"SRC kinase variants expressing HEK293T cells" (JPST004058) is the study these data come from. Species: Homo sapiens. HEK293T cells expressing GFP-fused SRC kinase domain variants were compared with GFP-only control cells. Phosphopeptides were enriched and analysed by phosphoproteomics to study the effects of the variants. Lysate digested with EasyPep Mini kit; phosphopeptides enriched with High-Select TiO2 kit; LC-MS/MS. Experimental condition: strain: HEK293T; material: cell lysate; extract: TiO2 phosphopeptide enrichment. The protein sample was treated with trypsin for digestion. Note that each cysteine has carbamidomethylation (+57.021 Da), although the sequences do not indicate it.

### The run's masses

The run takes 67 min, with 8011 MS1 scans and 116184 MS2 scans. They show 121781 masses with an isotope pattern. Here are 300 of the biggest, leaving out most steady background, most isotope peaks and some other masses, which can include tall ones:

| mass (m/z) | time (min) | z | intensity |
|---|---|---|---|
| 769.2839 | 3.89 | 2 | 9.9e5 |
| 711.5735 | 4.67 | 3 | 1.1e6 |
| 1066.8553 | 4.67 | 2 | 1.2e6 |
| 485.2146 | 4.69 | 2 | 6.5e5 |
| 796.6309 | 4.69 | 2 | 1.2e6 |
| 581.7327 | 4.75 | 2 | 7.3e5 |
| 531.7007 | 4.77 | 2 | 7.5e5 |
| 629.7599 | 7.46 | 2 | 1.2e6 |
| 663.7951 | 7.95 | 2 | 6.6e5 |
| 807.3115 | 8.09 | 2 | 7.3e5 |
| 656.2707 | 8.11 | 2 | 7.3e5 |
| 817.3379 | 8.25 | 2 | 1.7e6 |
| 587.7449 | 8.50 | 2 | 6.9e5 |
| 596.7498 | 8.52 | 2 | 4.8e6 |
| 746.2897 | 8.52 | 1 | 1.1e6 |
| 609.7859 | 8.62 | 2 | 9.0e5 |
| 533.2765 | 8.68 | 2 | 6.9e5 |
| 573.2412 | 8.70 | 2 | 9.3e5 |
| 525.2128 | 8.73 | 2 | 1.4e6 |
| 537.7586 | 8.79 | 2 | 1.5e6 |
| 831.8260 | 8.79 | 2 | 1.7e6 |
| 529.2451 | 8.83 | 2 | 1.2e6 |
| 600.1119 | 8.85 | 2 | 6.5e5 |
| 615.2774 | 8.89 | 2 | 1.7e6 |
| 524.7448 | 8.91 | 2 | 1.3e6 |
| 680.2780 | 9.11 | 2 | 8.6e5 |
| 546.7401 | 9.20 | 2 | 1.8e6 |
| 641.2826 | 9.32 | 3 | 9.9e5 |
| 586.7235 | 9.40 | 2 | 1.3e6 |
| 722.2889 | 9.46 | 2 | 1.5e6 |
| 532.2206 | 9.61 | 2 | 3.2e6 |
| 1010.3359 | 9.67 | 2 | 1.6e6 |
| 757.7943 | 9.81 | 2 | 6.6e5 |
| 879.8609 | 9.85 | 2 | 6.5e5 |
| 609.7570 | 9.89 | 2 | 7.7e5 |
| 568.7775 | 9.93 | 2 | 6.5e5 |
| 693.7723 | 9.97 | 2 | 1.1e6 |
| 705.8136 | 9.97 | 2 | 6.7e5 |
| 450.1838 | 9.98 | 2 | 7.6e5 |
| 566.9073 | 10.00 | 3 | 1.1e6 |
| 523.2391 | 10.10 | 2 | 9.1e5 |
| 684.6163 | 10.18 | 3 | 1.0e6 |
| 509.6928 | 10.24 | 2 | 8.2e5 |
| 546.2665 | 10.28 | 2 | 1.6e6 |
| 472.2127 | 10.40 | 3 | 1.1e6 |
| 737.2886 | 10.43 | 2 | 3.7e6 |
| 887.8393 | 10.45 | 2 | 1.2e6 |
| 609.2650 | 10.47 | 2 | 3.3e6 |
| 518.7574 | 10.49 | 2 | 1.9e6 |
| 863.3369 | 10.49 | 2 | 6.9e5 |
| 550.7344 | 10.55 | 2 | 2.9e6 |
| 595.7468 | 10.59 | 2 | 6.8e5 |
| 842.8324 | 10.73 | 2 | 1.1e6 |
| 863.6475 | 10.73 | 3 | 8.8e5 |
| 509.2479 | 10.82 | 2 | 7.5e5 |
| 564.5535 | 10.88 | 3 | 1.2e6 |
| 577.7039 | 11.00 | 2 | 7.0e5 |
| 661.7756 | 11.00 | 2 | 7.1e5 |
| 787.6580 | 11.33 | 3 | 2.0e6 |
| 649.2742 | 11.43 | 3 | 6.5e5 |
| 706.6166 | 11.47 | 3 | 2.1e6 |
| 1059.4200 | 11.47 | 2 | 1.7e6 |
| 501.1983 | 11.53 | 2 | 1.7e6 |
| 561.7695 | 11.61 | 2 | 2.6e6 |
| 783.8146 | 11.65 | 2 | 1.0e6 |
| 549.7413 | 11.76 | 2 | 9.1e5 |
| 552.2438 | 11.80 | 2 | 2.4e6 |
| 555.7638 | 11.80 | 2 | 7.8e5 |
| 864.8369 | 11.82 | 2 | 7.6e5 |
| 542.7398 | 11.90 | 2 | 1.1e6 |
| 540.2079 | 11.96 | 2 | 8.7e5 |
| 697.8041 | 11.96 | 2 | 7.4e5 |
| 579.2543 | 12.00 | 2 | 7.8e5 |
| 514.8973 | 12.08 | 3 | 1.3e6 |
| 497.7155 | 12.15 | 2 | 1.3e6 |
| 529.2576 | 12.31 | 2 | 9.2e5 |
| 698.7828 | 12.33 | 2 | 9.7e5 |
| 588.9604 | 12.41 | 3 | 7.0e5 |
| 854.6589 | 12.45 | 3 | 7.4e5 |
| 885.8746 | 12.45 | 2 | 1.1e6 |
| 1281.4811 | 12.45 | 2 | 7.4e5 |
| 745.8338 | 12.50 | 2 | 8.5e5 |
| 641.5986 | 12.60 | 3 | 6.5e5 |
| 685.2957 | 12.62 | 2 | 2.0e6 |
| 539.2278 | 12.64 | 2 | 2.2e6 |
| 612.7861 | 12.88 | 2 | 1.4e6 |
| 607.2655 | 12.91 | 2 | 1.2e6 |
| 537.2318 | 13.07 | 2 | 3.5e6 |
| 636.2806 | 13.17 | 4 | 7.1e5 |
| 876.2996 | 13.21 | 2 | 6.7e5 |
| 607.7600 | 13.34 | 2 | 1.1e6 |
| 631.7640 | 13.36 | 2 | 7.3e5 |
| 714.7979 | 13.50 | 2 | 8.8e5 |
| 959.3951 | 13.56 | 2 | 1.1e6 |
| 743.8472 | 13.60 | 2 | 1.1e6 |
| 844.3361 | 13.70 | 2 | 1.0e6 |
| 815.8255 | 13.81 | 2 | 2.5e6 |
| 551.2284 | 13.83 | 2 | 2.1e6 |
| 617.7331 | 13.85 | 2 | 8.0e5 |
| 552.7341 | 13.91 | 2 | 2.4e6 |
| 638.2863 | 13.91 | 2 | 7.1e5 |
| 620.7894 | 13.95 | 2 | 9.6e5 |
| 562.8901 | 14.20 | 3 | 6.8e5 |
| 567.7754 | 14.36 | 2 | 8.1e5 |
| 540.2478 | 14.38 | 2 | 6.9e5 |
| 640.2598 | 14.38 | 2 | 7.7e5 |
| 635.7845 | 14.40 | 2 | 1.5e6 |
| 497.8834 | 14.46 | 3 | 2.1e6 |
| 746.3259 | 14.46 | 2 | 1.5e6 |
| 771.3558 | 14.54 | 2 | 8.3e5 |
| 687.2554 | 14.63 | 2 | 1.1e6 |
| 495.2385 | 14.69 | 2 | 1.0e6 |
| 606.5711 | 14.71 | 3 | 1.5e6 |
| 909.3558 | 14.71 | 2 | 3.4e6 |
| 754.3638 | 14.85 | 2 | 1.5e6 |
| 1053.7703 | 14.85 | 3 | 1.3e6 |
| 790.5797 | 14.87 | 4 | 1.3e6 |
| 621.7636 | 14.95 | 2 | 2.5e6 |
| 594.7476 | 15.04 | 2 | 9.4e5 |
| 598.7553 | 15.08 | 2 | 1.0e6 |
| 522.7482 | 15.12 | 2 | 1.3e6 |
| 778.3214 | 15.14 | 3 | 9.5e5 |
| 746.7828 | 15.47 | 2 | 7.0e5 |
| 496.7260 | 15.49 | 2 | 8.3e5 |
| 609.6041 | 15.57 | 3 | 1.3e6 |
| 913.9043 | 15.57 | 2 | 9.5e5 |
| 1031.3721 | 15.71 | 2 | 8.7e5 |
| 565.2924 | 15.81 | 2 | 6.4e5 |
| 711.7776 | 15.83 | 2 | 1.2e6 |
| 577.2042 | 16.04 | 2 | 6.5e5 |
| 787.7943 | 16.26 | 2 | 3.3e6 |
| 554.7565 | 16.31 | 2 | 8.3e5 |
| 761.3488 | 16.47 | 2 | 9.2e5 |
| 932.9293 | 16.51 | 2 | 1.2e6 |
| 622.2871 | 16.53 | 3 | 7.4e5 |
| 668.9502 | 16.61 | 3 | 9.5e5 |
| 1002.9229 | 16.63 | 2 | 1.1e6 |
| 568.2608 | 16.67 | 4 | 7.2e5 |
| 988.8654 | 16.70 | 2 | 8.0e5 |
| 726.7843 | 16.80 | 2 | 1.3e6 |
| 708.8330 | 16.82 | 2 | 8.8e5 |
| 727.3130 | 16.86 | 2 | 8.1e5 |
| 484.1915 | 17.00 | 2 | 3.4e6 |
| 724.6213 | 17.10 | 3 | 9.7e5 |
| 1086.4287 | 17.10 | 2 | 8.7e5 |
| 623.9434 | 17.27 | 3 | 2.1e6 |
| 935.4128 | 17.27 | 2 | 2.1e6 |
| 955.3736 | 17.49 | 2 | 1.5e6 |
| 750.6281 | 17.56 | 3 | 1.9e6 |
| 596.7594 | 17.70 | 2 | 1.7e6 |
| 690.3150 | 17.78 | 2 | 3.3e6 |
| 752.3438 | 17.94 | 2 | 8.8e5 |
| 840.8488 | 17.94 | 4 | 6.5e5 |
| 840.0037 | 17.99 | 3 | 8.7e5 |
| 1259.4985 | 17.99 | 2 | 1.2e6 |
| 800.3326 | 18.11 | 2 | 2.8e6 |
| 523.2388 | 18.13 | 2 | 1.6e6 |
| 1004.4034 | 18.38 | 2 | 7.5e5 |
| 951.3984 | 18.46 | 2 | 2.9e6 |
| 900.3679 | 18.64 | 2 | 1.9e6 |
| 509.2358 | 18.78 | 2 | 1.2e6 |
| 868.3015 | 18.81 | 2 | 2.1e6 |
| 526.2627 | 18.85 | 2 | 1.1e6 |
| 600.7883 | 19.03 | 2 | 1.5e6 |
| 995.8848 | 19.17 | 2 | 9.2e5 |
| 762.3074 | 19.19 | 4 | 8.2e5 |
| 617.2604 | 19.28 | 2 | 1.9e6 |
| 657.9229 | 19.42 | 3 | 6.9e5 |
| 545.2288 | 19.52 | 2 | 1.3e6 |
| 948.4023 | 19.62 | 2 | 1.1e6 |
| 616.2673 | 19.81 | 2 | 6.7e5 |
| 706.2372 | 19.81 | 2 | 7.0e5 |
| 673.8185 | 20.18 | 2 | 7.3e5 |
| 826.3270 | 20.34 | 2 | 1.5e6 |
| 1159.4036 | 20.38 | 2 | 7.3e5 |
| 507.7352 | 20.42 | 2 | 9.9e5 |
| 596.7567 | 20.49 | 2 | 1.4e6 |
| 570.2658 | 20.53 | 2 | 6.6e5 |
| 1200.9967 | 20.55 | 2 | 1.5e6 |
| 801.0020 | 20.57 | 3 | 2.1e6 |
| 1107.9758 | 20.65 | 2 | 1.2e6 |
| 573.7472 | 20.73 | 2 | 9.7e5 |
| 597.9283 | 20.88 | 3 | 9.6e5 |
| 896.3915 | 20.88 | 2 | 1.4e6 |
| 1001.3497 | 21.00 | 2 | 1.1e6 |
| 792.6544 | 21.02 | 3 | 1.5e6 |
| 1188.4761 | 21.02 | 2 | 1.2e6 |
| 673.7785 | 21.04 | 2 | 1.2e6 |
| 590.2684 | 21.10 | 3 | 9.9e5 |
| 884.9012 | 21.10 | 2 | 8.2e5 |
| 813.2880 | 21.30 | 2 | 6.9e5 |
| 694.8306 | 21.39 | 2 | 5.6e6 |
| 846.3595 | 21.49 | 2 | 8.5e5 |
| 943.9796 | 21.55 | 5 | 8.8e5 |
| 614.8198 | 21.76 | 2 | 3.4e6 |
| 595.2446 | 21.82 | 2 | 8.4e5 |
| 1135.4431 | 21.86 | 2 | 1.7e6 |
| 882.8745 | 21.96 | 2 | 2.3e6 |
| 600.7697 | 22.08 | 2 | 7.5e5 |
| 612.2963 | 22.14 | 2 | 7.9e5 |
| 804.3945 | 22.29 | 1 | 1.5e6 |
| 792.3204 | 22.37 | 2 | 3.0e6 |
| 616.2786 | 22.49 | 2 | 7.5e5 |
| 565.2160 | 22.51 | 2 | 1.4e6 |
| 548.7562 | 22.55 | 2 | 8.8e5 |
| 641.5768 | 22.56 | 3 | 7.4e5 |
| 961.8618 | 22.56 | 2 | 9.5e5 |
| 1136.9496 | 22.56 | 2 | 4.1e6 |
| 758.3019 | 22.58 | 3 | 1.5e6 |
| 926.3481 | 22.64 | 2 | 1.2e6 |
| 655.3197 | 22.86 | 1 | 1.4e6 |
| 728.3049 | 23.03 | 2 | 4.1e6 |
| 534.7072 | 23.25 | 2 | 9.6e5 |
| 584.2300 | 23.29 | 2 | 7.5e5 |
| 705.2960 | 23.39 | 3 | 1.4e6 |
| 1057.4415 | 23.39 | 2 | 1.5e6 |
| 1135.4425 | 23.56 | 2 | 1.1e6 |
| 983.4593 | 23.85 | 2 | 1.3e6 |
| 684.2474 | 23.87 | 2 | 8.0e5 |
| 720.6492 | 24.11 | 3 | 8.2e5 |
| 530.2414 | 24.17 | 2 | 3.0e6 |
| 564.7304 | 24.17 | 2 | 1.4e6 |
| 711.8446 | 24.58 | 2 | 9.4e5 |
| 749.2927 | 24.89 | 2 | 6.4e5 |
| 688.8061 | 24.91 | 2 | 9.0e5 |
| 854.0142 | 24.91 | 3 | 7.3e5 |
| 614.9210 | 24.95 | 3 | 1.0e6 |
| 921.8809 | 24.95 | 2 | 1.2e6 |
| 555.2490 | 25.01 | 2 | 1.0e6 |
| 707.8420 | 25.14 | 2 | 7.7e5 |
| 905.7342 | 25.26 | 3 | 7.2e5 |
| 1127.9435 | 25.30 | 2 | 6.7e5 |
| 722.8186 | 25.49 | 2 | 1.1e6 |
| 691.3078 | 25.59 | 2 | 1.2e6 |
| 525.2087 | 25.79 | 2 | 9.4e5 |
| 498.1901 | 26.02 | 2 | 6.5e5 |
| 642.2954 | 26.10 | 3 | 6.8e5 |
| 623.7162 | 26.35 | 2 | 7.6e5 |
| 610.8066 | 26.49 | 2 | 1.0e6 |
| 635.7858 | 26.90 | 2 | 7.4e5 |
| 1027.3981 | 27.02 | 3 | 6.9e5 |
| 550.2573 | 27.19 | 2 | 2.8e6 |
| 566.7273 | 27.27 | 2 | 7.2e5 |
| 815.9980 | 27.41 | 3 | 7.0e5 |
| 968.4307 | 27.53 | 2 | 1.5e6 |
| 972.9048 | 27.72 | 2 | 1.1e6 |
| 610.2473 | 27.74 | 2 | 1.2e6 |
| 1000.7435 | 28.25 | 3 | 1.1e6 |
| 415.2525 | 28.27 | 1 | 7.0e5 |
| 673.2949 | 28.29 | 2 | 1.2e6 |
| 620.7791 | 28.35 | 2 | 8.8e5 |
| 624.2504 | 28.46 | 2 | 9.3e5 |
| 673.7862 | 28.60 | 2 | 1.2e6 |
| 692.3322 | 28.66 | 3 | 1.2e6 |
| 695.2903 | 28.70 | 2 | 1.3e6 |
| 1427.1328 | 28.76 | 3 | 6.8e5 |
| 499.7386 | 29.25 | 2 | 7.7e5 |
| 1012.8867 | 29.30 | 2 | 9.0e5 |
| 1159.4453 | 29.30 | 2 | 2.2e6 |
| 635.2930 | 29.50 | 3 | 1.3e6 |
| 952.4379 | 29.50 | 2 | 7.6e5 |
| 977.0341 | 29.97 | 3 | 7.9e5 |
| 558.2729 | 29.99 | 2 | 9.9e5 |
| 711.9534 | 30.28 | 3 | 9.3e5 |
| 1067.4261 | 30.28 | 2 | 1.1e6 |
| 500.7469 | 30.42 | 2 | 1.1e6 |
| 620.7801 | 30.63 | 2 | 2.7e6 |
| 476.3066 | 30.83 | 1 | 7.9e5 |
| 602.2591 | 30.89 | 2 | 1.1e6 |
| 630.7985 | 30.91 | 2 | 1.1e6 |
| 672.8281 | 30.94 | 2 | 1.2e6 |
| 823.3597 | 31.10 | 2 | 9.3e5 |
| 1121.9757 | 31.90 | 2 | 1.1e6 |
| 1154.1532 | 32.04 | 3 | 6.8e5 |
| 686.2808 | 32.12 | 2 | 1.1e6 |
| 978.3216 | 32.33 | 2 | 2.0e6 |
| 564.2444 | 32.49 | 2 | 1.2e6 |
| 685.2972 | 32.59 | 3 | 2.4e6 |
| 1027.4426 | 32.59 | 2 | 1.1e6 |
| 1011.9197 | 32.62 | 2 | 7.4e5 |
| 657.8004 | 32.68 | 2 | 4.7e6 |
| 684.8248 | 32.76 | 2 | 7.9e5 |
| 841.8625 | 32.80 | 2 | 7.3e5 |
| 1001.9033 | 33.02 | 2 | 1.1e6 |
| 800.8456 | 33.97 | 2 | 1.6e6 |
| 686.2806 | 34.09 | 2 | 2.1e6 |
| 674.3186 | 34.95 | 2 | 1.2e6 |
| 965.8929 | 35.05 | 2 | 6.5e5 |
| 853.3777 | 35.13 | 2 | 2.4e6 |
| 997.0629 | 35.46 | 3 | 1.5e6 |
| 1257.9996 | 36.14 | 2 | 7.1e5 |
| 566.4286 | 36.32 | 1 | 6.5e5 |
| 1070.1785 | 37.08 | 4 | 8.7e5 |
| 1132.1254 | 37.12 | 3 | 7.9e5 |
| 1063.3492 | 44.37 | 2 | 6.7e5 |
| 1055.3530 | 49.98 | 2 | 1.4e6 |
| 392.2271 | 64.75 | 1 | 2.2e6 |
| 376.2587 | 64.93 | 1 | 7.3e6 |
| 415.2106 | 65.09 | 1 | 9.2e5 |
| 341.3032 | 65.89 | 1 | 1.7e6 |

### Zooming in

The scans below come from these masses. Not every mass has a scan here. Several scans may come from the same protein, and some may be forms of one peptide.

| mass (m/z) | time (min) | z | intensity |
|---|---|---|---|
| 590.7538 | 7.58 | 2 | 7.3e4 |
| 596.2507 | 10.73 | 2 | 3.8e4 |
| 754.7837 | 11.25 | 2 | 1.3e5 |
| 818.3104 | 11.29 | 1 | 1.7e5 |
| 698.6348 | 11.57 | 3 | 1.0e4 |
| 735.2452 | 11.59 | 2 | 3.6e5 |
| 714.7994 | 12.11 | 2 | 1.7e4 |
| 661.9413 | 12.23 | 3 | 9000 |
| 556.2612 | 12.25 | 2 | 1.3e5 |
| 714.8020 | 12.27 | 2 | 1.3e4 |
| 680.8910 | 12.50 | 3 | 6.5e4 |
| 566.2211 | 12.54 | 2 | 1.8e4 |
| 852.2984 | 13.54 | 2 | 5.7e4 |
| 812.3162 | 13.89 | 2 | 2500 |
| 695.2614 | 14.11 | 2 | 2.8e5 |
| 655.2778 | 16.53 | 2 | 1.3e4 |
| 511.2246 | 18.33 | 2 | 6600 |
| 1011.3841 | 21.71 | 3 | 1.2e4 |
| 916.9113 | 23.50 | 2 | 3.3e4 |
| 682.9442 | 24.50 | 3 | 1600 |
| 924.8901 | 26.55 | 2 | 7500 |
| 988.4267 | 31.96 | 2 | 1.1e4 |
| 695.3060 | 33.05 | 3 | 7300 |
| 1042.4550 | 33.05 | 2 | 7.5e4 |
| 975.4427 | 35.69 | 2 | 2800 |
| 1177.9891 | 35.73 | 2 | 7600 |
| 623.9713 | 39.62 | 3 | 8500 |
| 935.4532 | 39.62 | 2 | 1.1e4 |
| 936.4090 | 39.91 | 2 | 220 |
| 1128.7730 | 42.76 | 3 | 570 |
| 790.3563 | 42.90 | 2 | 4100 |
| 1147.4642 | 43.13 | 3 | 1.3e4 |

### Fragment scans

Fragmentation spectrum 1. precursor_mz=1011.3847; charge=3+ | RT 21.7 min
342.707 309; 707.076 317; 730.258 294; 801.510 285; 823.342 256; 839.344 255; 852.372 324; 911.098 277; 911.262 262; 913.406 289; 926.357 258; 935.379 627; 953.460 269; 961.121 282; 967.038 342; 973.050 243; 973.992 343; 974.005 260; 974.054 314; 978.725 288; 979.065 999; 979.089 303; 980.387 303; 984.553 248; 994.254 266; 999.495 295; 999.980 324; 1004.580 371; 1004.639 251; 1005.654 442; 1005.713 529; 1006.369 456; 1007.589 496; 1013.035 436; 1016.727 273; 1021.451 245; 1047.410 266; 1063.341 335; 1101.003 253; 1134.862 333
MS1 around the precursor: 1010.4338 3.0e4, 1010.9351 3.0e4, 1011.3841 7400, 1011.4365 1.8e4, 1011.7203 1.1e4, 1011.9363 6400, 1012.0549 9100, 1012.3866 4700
Potential peptides:
1. S(+79.97)SLSNNECGSLDKTS(+79.97)PEMSNSNNDER (confidence 15%)
2. SSLS(+79.97)NNECGSLDKTS(+79.97)PEMSNSNNDER (confidence 10%)
3. SS(+79.97)LSNNECGSLDKTS(+79.97)PEMSNSNNDER (confidence 10%)
4. SSLSNNECGSLDKT(+79.97)S(+79.97)PEMSNSNNDER (confidence 5%)
Same sequence; the site is what is uncertain.
Marked peaks (top candidate): y8 = 935.379; p-NH3(3+) = 1005.713; y12(2+) = 730.258; p-H3PO4(3+) = 978.725

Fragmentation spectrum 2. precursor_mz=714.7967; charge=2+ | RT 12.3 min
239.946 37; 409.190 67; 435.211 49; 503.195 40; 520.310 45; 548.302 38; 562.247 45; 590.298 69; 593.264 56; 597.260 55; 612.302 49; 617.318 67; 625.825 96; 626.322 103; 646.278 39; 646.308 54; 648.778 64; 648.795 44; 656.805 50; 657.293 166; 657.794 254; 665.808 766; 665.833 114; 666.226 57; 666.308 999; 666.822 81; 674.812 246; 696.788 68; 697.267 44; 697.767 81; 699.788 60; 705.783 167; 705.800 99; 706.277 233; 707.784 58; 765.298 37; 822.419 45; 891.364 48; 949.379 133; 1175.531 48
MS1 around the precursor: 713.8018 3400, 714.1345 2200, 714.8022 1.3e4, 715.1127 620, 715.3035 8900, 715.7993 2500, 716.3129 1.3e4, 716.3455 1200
Potential peptides:
1. RRS(+79.97)PSPYY(+79.97)SR (confidence 30%)
2. RRS(+79.97)PSPY(+79.97)YSR (confidence 25%)
Same sequence; the site is what is uncertain.
Marked peaks (top candidate): p-H3PO4(2+) iso1 = 666.308; p-H3PO4(2+) = 665.808; p-NH3(2+) = 706.277; p-H2O(2+) = 705.783; y7 = 949.379; b5-H2O = 646.278; y5 = 765.298

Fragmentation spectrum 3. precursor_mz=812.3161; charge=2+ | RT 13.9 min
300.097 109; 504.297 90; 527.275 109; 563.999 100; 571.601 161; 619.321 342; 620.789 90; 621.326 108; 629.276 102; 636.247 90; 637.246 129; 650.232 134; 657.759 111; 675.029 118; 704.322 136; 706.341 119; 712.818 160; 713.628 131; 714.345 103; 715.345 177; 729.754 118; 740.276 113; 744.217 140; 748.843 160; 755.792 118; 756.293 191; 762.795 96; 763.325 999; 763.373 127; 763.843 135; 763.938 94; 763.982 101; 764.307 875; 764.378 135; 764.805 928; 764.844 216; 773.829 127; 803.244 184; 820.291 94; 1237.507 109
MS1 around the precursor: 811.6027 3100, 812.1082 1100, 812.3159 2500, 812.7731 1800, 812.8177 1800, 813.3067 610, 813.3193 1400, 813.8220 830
Potential peptides:
1. RLYADSDS(+79.97)GDDSDK (confidence 75%)
2. RLYADS(+79.97)DSGDDSDK (confidence 5%)
Same sequence; the site is what is uncertain.
Marked peaks (top candidate): p-H3PO4(2+) = 763.325; b5 = 619.321; y7 = 803.244; y8-H3PO4 = 820.291; b4 = 504.297; y6 = 636.247

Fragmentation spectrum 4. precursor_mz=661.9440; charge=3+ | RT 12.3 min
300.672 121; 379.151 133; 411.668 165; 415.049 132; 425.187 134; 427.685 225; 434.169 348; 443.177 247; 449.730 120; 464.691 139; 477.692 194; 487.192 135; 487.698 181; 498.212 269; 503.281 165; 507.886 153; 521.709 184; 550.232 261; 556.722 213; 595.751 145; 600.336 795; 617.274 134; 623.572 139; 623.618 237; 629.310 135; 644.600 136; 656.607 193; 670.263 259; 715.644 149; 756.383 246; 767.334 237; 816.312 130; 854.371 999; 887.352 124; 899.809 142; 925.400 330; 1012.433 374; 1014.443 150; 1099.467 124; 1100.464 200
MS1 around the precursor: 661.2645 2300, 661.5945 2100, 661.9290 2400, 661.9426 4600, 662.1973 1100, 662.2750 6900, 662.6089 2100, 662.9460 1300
Potential peptides:
1. THCVGDSQSSASS(+79.97)PPATSK (confidence 95%)
Marked peaks: y8 = 854.371; y6 = 600.336; y10 = 1012.433; b8-H2O(2+) = 434.169; y9 = 925.400; b4 = 498.212; y11(2+) = 550.232; b6 = 670.263; b8(2+) = 443.177; y8-H3PO4 = 756.383; y7 = 767.334; y8(2+) = 427.685; b11-H2O(2+) = 556.722; b9-H2O(2+) = 477.692; y5 = 503.281; b7(2+) = 379.151; b16-H2O(2+) = 816.312; y11 = 1099.467; y6(2+) = 300.672

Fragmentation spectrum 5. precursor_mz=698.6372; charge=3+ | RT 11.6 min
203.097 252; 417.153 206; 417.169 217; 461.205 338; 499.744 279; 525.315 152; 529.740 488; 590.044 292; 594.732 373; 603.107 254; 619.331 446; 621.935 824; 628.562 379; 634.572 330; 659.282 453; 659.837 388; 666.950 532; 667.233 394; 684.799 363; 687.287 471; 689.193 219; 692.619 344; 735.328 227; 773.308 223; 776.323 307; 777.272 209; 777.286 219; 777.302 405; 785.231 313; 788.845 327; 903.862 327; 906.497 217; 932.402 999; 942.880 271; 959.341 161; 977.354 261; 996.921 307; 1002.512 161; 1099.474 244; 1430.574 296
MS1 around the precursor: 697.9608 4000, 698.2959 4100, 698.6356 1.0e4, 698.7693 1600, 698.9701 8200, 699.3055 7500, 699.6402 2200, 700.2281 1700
Potential peptides:
1. TEGETEVKKDEAGENY(+79.97)SK (confidence 90%)
Marked peaks: y16(2+) = 932.402; y16(3+) = 621.935; p-H2O(3+) = 692.619; y13(2+) = 788.845; y17(2+) = 996.921; y8 = 977.354; y6 = 777.286; b4 = 417.169; y8-H2O = 959.341; b9 = 1002.512

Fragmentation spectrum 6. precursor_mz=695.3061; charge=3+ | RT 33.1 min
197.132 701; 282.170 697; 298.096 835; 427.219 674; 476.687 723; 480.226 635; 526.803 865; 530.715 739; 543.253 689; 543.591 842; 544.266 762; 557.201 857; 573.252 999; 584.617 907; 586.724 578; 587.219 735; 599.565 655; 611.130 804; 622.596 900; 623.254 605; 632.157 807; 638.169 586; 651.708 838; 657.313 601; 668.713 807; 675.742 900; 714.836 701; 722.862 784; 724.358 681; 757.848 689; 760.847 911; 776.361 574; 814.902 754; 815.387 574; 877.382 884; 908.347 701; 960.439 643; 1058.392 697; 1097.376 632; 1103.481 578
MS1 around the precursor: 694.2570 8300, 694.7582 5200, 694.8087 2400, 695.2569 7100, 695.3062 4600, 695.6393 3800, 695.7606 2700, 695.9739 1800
Potential peptides:
1. ELDPSLVSANDS(+79.97)PSGMQTR (confidence 85%)
Marked peaks: y11-H3PO4(2+) = 573.252; y16-H3PO4(2+) = 814.902; y9 = 1058.392; y9-H3PO4 = 960.439; y10(2+) = 586.724; y7 = 776.361

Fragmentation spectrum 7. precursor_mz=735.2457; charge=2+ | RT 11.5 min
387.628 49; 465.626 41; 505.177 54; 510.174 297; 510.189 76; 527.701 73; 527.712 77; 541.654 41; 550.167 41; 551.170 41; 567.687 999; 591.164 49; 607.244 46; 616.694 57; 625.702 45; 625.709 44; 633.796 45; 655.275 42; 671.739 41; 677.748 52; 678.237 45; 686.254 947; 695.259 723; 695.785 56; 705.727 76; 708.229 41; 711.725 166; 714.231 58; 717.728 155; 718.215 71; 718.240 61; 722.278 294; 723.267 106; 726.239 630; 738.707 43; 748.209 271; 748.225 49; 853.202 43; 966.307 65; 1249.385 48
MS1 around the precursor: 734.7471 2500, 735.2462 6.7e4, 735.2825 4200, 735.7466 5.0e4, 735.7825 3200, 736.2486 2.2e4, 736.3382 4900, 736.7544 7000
Potential peptides:
1. GYDDRDY(+79.97)Y(+79.97)SR (confidence 90%)
Marked peaks: y7(2+) = 567.687; p-H3PO4(2+) = 686.254; p-H2O(2+) = 726.239; y6(2+) = 510.174; b6 = 722.278; y4 = 748.209; y8-NH3(2+) = 616.694; y3 = 505.177; y8 = 1249.385; b5 = 607.244

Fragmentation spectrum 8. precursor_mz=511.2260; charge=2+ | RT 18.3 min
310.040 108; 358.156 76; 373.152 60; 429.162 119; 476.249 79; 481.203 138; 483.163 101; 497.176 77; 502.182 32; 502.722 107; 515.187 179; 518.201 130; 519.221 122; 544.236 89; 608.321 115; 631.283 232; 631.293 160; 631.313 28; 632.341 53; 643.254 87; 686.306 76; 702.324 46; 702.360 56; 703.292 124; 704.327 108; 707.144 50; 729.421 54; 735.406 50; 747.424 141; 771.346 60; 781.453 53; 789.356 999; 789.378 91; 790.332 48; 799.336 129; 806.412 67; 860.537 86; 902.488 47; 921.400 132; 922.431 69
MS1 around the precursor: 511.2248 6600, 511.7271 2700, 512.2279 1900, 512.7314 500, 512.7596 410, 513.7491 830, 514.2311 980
Potential peptides:
1. TMSAIY(+79.97)QK (confidence 99%)
Marked peaks: y6 = 789.356; y4 = 631.283; internal-SAIY(+79.97) = 515.187; y3 = 518.201; b4-H2O = 373.152; y6-H2O = 771.346; y5 = 702.324

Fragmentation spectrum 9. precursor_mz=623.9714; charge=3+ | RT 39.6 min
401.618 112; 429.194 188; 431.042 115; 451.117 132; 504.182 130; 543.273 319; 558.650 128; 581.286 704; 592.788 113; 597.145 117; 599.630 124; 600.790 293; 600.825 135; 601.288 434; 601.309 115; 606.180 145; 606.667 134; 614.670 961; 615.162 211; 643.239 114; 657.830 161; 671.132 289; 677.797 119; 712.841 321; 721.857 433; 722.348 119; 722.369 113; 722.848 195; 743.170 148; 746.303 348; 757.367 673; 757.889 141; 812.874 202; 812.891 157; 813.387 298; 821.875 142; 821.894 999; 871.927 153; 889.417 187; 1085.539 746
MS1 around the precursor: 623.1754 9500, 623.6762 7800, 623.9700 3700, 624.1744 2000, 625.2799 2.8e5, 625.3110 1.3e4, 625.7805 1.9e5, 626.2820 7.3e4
Potential peptides:
1. GAVEAELDPVEY(+79.97)TLRK (confidence 90%)
Marked peaks: y13(2+) = 821.894; y8 = 1085.539; y14(3+) = 581.286; y12(2+) = 757.367; y9(2+) iso1 = 601.288; y11(2+) = 721.857; y11-H2O(2+) = 712.841; y8(2+) = 543.273; y13-NH3(2+) = 813.387; y9(2+) = 600.790; y6 = 889.417; y13-H2O(2+) = 812.891

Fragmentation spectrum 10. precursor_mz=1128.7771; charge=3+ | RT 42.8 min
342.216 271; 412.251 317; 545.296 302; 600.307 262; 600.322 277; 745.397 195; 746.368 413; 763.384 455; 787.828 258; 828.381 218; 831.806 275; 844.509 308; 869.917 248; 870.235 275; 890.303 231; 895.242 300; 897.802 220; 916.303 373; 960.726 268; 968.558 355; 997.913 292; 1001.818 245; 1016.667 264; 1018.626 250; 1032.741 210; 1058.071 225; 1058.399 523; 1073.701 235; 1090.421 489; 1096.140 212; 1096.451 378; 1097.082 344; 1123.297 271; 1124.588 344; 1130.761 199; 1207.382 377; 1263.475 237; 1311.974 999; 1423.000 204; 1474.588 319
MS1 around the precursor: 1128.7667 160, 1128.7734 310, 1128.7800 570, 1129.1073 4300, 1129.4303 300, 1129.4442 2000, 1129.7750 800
Potential peptides:
1. VLQAMGYPTGFDADIECMS(+79.97)SDEKS(+79.97)DNESK (confidence 10%)
2. VLQAMGYPTGFDADIECMSSDEKS(+79.97)DNES(+79.97)K (confidence 10%)
3. VLQAMGYPTGFDADIECMS(+79.97)SDEKSDNES(+79.97)K (confidence 10%)
4. VLQAMGYPTGFDADIECMSS(+79.97)DEKS(+79.97)DNESK (confidence 5%)
Same sequence; the site is what is uncertain.
Marked peaks (top candidate): b7 = 763.384; b7-NH3 = 746.368; b4 = 412.251; b6 = 600.322

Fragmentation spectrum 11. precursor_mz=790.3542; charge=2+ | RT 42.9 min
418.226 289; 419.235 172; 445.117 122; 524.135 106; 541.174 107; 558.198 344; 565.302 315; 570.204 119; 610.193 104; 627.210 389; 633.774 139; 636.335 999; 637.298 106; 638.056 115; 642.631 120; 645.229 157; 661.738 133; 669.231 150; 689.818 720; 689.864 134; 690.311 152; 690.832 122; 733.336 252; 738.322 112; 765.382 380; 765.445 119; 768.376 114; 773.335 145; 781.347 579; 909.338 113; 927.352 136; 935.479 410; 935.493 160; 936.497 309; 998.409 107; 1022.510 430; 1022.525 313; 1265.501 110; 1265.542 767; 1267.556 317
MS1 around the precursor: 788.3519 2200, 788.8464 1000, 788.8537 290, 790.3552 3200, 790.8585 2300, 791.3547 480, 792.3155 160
Potential peptides:
1. NSIY(+79.97)SGLEAFGDVK (confidence 99%)
Marked peaks: y6 = 636.335; y11 = 1265.542; y12(2+) = 689.818; p-H2O(2+) = 781.347; y10 = 1022.510; y9 = 935.479; b5-H2O = 627.210; y7 = 765.382; b4 = 558.198; y5 = 565.302; y4 = 418.226; y13(2+) = 733.336; b5 = 645.229; b8-NH3 = 927.352; b4-NH3 = 541.174

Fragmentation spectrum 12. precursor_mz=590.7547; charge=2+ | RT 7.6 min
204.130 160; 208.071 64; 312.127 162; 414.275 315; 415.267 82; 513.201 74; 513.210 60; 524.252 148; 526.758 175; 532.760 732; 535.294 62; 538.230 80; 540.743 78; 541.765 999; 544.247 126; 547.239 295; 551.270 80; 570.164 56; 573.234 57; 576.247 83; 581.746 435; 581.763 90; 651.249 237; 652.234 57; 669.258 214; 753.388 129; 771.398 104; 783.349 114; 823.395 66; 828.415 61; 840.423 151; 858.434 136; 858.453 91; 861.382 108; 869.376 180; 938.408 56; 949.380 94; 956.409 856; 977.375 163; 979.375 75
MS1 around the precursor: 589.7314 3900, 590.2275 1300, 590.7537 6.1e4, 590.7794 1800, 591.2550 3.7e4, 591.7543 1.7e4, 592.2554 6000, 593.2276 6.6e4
Potential peptides:
1. SHSSNSS(+79.97)PIGK (confidence 75%)
2. SHSSNS(+79.97)SPIGK (confidence 20%)
Same sequence; the site is what is uncertain.
Marked peaks (top candidate): p-H3PO4(2+) = 541.765; y9 = 956.409; p-H2O(2+) = 581.746; y4 = 414.275; y10(2+) = 547.239; b7-H3PO4 = 669.258; y8 = 869.376; b9 = 977.375; b3 = 312.127; y2 = 204.130; y9-H3PO4 = 858.434; y8-H3PO4 = 771.398; a9 = 949.380; y10-H2O(2+) = 538.230; b5 = 513.201; y9-H2O = 938.408

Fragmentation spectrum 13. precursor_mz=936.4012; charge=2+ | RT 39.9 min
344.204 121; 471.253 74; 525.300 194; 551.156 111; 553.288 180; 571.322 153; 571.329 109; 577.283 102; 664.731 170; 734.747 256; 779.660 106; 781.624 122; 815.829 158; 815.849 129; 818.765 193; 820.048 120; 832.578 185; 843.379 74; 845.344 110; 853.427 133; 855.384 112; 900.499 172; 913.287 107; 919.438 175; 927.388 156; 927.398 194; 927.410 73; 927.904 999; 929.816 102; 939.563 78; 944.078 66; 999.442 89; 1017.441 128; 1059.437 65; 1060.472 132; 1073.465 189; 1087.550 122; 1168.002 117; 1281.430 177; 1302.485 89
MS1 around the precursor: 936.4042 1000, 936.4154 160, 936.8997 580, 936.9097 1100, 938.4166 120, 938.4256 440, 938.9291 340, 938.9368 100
Potential peptides:
1. QITQVY(+79.97)GFYDECLR (confidence 90%)
Marked peaks: p-NH3(2+) = 927.904; p-H2O(2+) = 927.398; b5-NH3 = 553.288; y12(2+) = 815.829; b8 = 1017.441; y6 = 855.384; y4 = 577.283; b8-H2O = 999.442; y9 = 1302.485; b4 = 471.253; y8 = 1059.437

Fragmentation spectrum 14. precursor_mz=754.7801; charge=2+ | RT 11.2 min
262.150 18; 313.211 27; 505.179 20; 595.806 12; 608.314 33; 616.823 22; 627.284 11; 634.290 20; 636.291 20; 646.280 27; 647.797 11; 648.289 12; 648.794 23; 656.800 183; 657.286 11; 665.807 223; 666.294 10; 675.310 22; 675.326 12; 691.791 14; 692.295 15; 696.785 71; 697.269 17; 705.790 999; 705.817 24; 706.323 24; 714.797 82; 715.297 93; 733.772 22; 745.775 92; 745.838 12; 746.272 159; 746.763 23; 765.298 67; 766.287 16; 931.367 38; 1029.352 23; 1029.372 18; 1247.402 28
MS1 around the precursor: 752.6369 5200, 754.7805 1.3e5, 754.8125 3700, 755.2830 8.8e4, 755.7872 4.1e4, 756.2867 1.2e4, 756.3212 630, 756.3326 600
Potential peptides:
1. RRS(+79.97)PS(+79.97)PYY(+79.97)SR (confidence 35%)
Marked peaks: p-H3PO4(2+) = 705.790; p-NH3(2+) = 746.272; p-H2O(2+) = 745.775; y5 = 765.298; y7-H3PO4 = 931.367; b8 = 1247.402; b5-H3PO4 = 646.280; b2 = 313.211; y7 = 1029.352; y3 = 505.179; y2 = 262.150

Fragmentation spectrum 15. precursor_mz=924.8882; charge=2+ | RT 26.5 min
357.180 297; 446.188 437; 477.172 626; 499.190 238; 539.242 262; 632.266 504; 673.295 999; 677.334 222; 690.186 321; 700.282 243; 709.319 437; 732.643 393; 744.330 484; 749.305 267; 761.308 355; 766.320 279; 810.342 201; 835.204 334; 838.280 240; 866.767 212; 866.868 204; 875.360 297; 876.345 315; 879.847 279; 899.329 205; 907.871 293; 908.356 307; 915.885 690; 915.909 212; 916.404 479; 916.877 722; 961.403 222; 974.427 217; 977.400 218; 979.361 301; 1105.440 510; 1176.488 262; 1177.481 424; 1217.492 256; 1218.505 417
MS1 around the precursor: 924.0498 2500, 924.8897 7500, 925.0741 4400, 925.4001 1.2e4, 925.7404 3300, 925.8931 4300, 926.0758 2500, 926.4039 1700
Potential peptides:
1. TESQWENTEAPVSY(+79.97)K (confidence 99%)
Marked peaks: y5 = 673.295; p-H2O(2+) = 915.885; y3 = 477.172; b9 = 1105.440; b5 = 632.266; y6 = 744.330; b4 = 446.188; b6 = 761.308; b7 = 875.360; y12(2+) = 766.320; b10 = 1176.488; y10 = 1217.492; y8 = 974.427

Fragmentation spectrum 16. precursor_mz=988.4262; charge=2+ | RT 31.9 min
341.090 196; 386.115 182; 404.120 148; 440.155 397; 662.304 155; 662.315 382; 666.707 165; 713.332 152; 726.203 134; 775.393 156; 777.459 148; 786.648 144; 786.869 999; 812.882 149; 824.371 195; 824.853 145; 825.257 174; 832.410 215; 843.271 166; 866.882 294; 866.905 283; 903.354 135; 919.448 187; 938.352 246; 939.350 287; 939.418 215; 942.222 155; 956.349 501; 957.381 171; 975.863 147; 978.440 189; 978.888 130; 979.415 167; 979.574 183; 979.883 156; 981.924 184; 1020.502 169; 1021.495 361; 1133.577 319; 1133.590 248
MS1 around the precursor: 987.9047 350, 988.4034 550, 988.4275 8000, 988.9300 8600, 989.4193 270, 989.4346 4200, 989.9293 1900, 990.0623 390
Potential peptides:
1. ENCPY(+79.97)VITSGITEQER (confidence 99%)
Marked peaks: y13(2+) = 786.869; b7 = 956.349; internal-PY(+79.97)V = 440.155; y5 = 662.315; y10 = 1133.577; y14(2+) = 866.882; b7-H2O iso1 = 939.350; b7-H2O = 938.352; y7 = 832.410; internal-PY(+79.97) = 341.090; y8 = 919.448; b3-H2O = 386.115; b6-H2O = 825.257; y9 = 1020.502; p-H2O(2+) = 979.415; b6 = 843.271; y6 = 775.393; b3 = 404.120; b5-H2O = 726.203

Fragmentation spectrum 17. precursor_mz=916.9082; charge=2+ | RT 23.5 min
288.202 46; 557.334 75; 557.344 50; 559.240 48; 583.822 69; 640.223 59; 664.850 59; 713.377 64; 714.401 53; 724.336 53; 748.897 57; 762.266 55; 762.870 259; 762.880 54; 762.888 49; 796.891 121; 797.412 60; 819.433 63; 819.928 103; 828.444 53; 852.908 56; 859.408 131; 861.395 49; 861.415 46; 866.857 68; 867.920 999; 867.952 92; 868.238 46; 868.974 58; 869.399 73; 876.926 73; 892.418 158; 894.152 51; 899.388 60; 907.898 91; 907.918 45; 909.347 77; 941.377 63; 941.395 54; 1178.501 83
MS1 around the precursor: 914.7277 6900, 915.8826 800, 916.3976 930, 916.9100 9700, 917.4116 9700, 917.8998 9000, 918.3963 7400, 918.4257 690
Potential peptides:
1. AAS(+79.97)PYSQRPAS(+79.97)PTAIR (confidence 85%)
2. AASPY(+79.97)SQRPAS(+79.97)PTAIR (confidence 5%)
Same sequence; the site is what is uncertain.
Marked peaks (top candidate): p-H3PO4(2+) = 867.920; y8 = 892.418; y14-H3PO4(2+) = 796.891; p-H2O(2+) = 907.898; b11-H3PO4 = 1178.501; y13-H3PO4(2+) = 713.377; y12-H3PO4(2+) = 664.850; b8 = 941.395; y6 = 724.336; y5 = 557.344; b6-H3PO4 = 559.240; y2 = 288.202

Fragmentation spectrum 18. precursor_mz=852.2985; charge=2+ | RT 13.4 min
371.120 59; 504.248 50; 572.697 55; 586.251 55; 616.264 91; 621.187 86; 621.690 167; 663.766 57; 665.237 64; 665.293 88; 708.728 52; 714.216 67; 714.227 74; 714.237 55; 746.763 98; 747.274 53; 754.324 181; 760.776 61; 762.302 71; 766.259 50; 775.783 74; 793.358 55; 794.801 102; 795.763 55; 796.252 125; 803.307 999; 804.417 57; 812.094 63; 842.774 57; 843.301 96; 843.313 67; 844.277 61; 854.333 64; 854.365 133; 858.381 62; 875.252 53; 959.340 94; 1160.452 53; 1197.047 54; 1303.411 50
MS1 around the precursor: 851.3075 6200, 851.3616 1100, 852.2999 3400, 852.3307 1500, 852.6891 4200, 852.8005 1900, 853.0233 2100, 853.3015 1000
Potential peptides:
1. LYADS(+79.97)DSGDDS(+79.97)DKR (confidence 75%)
2. LYADS(+79.97)DS(+79.97)GDDSDKR (confidence 10%)
Same sequence; the site is what is uncertain.
Marked peaks (top candidate): p-H3PO4(2+) = 803.307; y13-H3PO4(2+) = 746.763; p-H2O(2+) = 843.301; y8 = 959.340; y10(2+) = 621.187; y12(2+) = 714.227; y12-H3PO4(2+) = 665.237; y13(2+) = 795.763; b12-H3PO4 = 1303.411

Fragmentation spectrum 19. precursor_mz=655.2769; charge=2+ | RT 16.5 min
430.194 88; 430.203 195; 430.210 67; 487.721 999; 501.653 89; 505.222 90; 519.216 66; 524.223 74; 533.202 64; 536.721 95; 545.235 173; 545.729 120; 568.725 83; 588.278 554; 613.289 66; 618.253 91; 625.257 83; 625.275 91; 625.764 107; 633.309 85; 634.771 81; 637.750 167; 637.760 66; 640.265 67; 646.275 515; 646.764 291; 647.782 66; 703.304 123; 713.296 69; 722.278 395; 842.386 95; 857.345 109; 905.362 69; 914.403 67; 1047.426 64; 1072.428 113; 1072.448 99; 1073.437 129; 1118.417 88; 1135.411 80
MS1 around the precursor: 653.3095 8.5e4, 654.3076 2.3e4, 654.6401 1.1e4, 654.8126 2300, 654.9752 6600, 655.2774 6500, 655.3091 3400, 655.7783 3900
Compared with scan 7, the neutral mass is about 159.94 Da lighter. The peaks in common include scan 7's b6. Shifted by that mass, divided by the ion's charge: that scan's y4 to 588.278, y6(2+) to 430.203, y7(2+) to 487.721.
Potential peptides:
1. GYDDRDYYSR (confidence 99%)
Marked peaks: y7(2+) = 487.721; y4 = 588.278; p-H2O(2+) = 646.275; b6 = 722.278; p-NH3(2+) = 646.764; y6(2+) = 430.203; y8(2+) = 545.235; y8-NH3 iso1 = 1073.437; y5 = 703.304; y8-NH3 = 1072.428; y8-NH3(2+) = 536.721; y6-NH3 = 842.386; y9-NH3(2+) = 618.253; b9-NH3 = 1118.417

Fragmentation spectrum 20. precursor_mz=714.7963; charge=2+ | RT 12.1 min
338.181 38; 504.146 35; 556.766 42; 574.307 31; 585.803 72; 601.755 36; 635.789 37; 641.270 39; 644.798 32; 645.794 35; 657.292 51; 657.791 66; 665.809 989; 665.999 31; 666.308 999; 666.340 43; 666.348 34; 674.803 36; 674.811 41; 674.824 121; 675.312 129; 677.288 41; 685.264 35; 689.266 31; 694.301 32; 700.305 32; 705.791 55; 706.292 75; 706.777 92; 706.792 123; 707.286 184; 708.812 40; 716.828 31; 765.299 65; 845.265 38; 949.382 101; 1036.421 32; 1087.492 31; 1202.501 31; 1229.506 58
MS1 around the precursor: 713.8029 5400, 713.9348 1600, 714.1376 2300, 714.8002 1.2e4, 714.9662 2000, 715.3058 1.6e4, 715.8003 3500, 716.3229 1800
Potential peptides:
1. RRS(+79.97)PSPYY(+79.97)SR (confidence 30%)
2. RRS(+79.97)PSPY(+79.97)YSR (confidence 25%)
Same sequence; the site is what is uncertain.
Marked peaks (top candidate): p-H3PO4(2+) iso1 = 666.308; p-H3PO4(2+) = 665.809; p-NH3(2+) iso1 = 706.792; y7 = 949.382; p-NH3(2+) = 706.292; y5 = 765.299; p-H2O(2+) = 705.791

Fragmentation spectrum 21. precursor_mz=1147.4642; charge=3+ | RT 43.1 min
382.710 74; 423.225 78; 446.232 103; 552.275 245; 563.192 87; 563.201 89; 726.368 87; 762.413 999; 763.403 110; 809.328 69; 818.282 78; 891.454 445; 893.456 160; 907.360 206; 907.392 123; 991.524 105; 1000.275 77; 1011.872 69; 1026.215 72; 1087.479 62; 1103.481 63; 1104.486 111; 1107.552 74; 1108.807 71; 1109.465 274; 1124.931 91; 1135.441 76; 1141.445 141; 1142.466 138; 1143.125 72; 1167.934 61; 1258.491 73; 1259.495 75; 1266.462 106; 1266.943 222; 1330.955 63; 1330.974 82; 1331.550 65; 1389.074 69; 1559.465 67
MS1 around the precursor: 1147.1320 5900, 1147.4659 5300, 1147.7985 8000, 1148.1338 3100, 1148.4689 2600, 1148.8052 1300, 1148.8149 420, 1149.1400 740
Potential peptides: not identified

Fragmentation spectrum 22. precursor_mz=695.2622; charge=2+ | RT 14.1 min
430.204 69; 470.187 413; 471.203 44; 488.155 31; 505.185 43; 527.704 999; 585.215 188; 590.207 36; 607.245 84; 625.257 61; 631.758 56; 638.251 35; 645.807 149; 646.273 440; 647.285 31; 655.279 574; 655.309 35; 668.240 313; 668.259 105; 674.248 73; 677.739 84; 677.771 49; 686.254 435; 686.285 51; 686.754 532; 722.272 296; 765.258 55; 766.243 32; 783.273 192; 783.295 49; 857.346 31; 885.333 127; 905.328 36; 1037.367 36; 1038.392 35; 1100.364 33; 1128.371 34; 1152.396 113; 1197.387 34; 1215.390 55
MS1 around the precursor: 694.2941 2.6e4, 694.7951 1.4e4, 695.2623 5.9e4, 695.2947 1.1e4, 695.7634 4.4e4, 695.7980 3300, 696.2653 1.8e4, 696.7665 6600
Relative to scan 7, this peptide measures about 79.97 Da lighter. Recurring here: that scan's b5, b6 and y3. Shifted by that mass, divided by the ion's charge: that scan's y4 to 668.240, y6(2+) to 470.187, y7(2+) to 527.704.
Potential peptides:
1. GYDDRDYY(+79.97)SR (confidence 99%)
Marked peaks: y7(2+) = 527.704; p-NH3(2+) = 686.754; p-H3PO4(2+) = 646.273; p-H2O(2+) = 686.254; y6(2+) = 470.187; y4 = 668.240; b6 = 722.272; y5 = 783.273; y8(2+) = 585.215; b7 = 885.333; y8-NH3 = 1152.396; b5 = 607.245; y5-H2O = 765.258; b9 = 1215.390; y3 = 505.185; y7-NH3 = 1037.367; b8 = 1128.371; b9-H2O = 1197.387; a8 = 1100.364; y5-NH3 = 766.243; a7 = 857.346; y3-NH3 = 488.155

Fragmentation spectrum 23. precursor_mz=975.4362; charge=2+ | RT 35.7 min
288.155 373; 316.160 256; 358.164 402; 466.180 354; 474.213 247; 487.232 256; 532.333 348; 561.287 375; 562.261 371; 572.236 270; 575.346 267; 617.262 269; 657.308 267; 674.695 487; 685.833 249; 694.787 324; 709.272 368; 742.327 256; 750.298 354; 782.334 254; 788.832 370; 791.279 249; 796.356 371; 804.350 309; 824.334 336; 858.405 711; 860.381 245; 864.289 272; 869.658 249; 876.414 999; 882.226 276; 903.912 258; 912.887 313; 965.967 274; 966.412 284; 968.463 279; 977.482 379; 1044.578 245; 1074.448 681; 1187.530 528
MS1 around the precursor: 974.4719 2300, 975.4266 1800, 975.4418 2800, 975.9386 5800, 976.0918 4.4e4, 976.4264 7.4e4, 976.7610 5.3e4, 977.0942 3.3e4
Potential peptides:
1. MTGGVTSELPETEY(+79.97)SLR (confidence 50%)
2. MTGGVTSELPETEYS(+79.97)LR (confidence 5%)
Same sequence; the site is what is uncertain.
Marked peaks (top candidate): b9 = 876.414; b9-H2O = 858.405; y8 = 1074.448; y9 = 1187.530; internal-VTS = 288.155; p-H2O(2+) = 966.412

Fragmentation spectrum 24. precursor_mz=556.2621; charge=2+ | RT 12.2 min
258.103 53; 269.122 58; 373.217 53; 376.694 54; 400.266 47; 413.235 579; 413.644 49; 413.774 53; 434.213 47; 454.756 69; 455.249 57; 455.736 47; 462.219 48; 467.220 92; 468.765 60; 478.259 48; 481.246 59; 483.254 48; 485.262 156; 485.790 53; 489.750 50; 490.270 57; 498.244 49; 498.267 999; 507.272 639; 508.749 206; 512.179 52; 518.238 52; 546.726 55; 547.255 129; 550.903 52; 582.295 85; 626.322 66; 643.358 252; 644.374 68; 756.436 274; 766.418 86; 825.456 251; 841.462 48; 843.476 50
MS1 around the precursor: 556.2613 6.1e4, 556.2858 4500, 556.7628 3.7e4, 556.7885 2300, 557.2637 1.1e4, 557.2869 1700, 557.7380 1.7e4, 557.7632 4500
Potential peptides:
1. STS(+79.97)LNERPK (confidence 95%)
Marked peaks: p-H3PO4(2+) = 507.272; y7-H3PO4(2+) = 413.235; y6 = 756.436; y5 = 643.358; y7-H3PO4 = 825.456; p-H2O(2+) = 547.255; y5-NH3 = 626.322; b3-H3PO4 = 258.103; y7(2+) = 462.219; y3 = 400.266; b8-H3PO4(2+) = 434.213

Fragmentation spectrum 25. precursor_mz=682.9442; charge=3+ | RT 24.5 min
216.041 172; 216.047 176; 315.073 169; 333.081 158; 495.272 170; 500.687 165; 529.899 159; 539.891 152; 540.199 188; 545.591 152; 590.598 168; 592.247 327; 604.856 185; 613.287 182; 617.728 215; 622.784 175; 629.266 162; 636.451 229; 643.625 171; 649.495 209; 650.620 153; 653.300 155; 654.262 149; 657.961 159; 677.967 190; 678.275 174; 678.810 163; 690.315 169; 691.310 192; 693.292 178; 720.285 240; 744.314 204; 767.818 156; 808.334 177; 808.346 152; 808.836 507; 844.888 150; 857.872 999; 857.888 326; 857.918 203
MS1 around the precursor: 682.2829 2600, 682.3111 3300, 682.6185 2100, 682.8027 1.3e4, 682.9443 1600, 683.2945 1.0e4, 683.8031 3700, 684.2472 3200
Potential peptides:
1. GPGTHMSEPPHNNMQVY(+79.97)A (confidence 60%)
Marked peaks: b16(2+) = 857.872; b14(2+) = 744.314; imm(Y(ph)) = 216.041; y2-H2O = 315.073; y2 = 333.081; b15(2+) = 808.346

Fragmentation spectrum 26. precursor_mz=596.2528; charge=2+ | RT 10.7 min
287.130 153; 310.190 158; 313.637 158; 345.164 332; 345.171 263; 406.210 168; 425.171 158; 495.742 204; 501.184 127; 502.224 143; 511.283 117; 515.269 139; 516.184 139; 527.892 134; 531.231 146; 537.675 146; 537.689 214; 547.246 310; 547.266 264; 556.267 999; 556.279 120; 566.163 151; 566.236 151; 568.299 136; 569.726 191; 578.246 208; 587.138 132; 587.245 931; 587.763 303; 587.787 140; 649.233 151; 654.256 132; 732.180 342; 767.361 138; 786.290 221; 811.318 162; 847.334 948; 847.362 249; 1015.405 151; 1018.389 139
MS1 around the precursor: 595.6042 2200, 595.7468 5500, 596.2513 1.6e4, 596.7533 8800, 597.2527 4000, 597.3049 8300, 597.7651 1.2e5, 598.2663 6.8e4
Potential peptides:
1. MGRPTY(+79.97)GSSR (confidence 50%)
Marked peaks: y7 = 847.334; p-H2O(2+) = 587.245; p-H3PO4(2+) = 547.266; b3 = 345.171; b6 = 786.290; y4 = 406.210; y5 = 649.233; y8(2+) = 502.224

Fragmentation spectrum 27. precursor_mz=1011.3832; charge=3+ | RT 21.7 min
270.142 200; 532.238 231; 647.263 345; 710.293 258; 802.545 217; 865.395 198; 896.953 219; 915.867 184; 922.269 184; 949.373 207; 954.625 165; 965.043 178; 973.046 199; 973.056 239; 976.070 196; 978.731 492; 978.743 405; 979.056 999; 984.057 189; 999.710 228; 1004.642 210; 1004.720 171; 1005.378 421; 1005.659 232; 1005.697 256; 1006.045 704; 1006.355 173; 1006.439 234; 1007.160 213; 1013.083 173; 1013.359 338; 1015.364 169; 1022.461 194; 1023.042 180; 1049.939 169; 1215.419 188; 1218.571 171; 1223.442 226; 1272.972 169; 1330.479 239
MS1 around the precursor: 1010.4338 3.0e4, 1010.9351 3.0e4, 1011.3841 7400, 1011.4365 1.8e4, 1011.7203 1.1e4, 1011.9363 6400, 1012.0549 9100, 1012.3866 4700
Potential peptides:
1. SSLSNNECGSLDKTS(+79.97)PEMS(+79.97)NSNNDER (confidence 15%)
2. SSLSNNECGSLDKTS(+79.97)PEMSNS(+79.97)NNDER (confidence 10%)
Same sequence; the site is what is uncertain.
Marked peaks (top candidate): p-H3PO4(3+) = 978.731; p-H2O(3+) = 1005.378; y5 = 647.263; p-NH3(3+) = 1005.697; b9 = 949.373; b3-H2O = 270.142; y20(2+) = 1215.419; y8 = 1015.364

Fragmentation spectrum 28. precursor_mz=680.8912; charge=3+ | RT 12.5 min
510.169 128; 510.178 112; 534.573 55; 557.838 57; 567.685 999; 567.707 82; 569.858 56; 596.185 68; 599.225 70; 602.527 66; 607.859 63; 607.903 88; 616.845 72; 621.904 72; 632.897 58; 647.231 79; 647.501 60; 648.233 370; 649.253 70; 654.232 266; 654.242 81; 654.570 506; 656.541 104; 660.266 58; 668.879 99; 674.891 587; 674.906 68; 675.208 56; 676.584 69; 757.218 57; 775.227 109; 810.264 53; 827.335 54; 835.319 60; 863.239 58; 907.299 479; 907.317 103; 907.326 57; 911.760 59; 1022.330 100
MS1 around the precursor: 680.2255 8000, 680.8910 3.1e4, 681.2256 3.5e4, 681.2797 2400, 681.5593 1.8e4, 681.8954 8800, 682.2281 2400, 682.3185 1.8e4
Potential peptides:
1. GYDRGY(+79.97)DDRDY(+79.97)Y(+79.97)SR (confidence 50%)
2. GYDRGY(+79.97)DDRDY(+79.97)YS(+79.97)R (confidence 5%)
3. GYDRGY(+79.97)DDRDYY(+79.97)S(+79.97)R (confidence 5%)
4. GY(+79.97)DRGYDDRDY(+79.97)Y(+79.97)SR (confidence 5%)
Same sequence; the site is what is uncertain.
Marked peaks (top candidate): y7(2+) = 567.685; p-H2O(3+) = 674.891; b7 = 907.299; p-H3PO4(3+) = 648.233; y6(2+) = 510.169; y10(2+) = 775.227; b8 = 1022.330; b10(2+) = 647.231; y5 = 863.239

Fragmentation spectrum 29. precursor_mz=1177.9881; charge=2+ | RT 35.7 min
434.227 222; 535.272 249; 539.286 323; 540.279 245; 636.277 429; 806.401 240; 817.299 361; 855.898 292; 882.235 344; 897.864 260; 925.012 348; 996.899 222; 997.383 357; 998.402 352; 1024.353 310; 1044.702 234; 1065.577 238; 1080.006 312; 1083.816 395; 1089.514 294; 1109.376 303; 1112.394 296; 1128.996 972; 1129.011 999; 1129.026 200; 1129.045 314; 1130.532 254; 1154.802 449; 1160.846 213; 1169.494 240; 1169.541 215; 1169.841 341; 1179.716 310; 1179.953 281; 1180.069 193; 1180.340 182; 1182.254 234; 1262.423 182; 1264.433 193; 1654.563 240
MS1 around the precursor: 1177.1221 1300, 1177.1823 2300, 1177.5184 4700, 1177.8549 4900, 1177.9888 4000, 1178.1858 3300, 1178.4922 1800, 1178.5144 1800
Potential peptides:
1. RAS(+79.97)QGLLS(+79.97)SIENSESDSSEAK (confidence 10%)
2. RAS(+79.97)QGLLSS(+79.97)IENSESDSSEAK (confidence 5%)
3. RAS(+79.97)QGLLSSIENSES(+79.97)DSSEAK (confidence 5%)
4. RAS(+79.97)QGLLSSIENSESDS(+79.97)SEAK (confidence 5%)
Same sequence; the site is what is uncertain.
Marked peaks (top candidate): p-H3PO4(2+) = 1128.996; y6 = 636.277; b7 = 806.401; p-NH3(2+) = 1169.494; y4 = 434.227

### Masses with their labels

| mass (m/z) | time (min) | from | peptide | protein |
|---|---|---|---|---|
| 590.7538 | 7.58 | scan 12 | SHSSNSS(+79.97)PIGK (site uncertain) | RIF1 |
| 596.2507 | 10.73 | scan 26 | MGRPTY(+79.97)GSSR (only a guess) | TRA2B, if the peptide is right |
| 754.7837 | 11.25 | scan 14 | RRS(+79.97)PS(+79.97)PYY(+79.97)SR (only a guess) | TRA2B (or a close relative), if the peptide is right |
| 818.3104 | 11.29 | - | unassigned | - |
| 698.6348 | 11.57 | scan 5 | TEGETEVKKDEAGENY(+79.97)SK | STRBP |
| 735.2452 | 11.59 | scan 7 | GYDDRDY(+79.97)Y(+79.97)SR | TRA2B |
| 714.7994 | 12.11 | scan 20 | RRS(+79.97)PSPYY(+79.97)SR (only a guess) | TRA2B (or a close relative), if the peptide is right |
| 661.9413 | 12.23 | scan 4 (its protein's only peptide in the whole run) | THCVGDSQSSASS(+79.97)PPATSK | ZNF335 (rests on one peptide) |
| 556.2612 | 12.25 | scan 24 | STS(+79.97)LNERPK | TSC2 |
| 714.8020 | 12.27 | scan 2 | RRS(+79.97)PSPYY(+79.97)SR (only a guess) | TRA2B (or a close relative), if the peptide is right |
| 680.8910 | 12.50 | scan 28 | GYDRGY(+79.97)DDRDY(+79.97)Y(+79.97)SR (uncertain) | TRA2B, if the peptide is right |
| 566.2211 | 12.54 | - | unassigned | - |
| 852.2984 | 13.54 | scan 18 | LYADS(+79.97)DSGDDS(+79.97)DKR (site uncertain) | KIF1C |
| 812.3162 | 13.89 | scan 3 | RLYADSDS(+79.97)GDDSDK (uncertain) | KIF1C, if the peptide is right |
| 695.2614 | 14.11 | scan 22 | GYDDRDYY(+79.97)SR | TRA2B |
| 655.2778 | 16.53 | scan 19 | GYDDRDYYSR | TRA2B |
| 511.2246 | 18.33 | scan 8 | TMSAIY(+79.97)QK | STRIP1 (or a close relative) |
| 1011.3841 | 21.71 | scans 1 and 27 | SSLSNNECGSLDKTS(+79.97)PEMS(+79.97)NSNNDER (only a guess) | RIF1, if the peptide is right |
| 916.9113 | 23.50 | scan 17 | AAS(+79.97)PYSQRPAS(+79.97)PTAIR (site uncertain) | PKP4 |
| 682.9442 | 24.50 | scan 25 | GPGTHMSEPPHNNMQVY(+79.97)A (uncertain) | NOTCH2, if the peptide is right |
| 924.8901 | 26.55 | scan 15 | TESQWENTEAPVSY(+79.97)K | ZKSCAN4 |
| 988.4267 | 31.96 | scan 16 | ENCPY(+79.97)VITSGITEQER | CCP110 |
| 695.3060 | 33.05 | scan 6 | ELDPSLVSANDS(+79.97)PSGMQTR | RIF1 |
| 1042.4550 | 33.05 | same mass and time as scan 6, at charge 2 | ELDPSLVSANDS(+79.97)PSGMQTR | RIF1 |
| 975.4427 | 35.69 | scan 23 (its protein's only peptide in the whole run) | MTGGVTSELPETEY(+79.97)SLR (uncertain) | MORC4, if the peptide is right (rests on one peptide) |
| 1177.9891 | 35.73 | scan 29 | RAS(+79.97)QGLLS(+79.97)SIENSESDSSEAK (only a guess) | RIF1, if the peptide is right |
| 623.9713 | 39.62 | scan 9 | GAVEAELDPVEY(+79.97)TLRK | POP7 |
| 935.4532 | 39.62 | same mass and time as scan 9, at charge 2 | GAVEAELDPVEY(+79.97)TLRK | POP7 |
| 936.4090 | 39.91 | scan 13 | QITQVY(+79.97)GFYDECLR | PPP2CA (or a close relative) |
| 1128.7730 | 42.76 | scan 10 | VLQAMGYPTGFDADIECMS(+79.97)SDEKS(+79.97)DNESK (only a guess) | STRBP, if the peptide is right |
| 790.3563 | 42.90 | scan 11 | NSIY(+79.97)SGLEAFGDVK | HMGCS1 |
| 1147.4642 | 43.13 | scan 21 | unassigned | - |

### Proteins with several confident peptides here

- Scans 6 and 12: 2 peptides of Telomere-associated protein RIF1 (RIF1, Q5UIP0). These scans cover residues 2150-2168 and 2228-2238 of its 2472 residues. Scans 1, 27 and 29 may belong here too.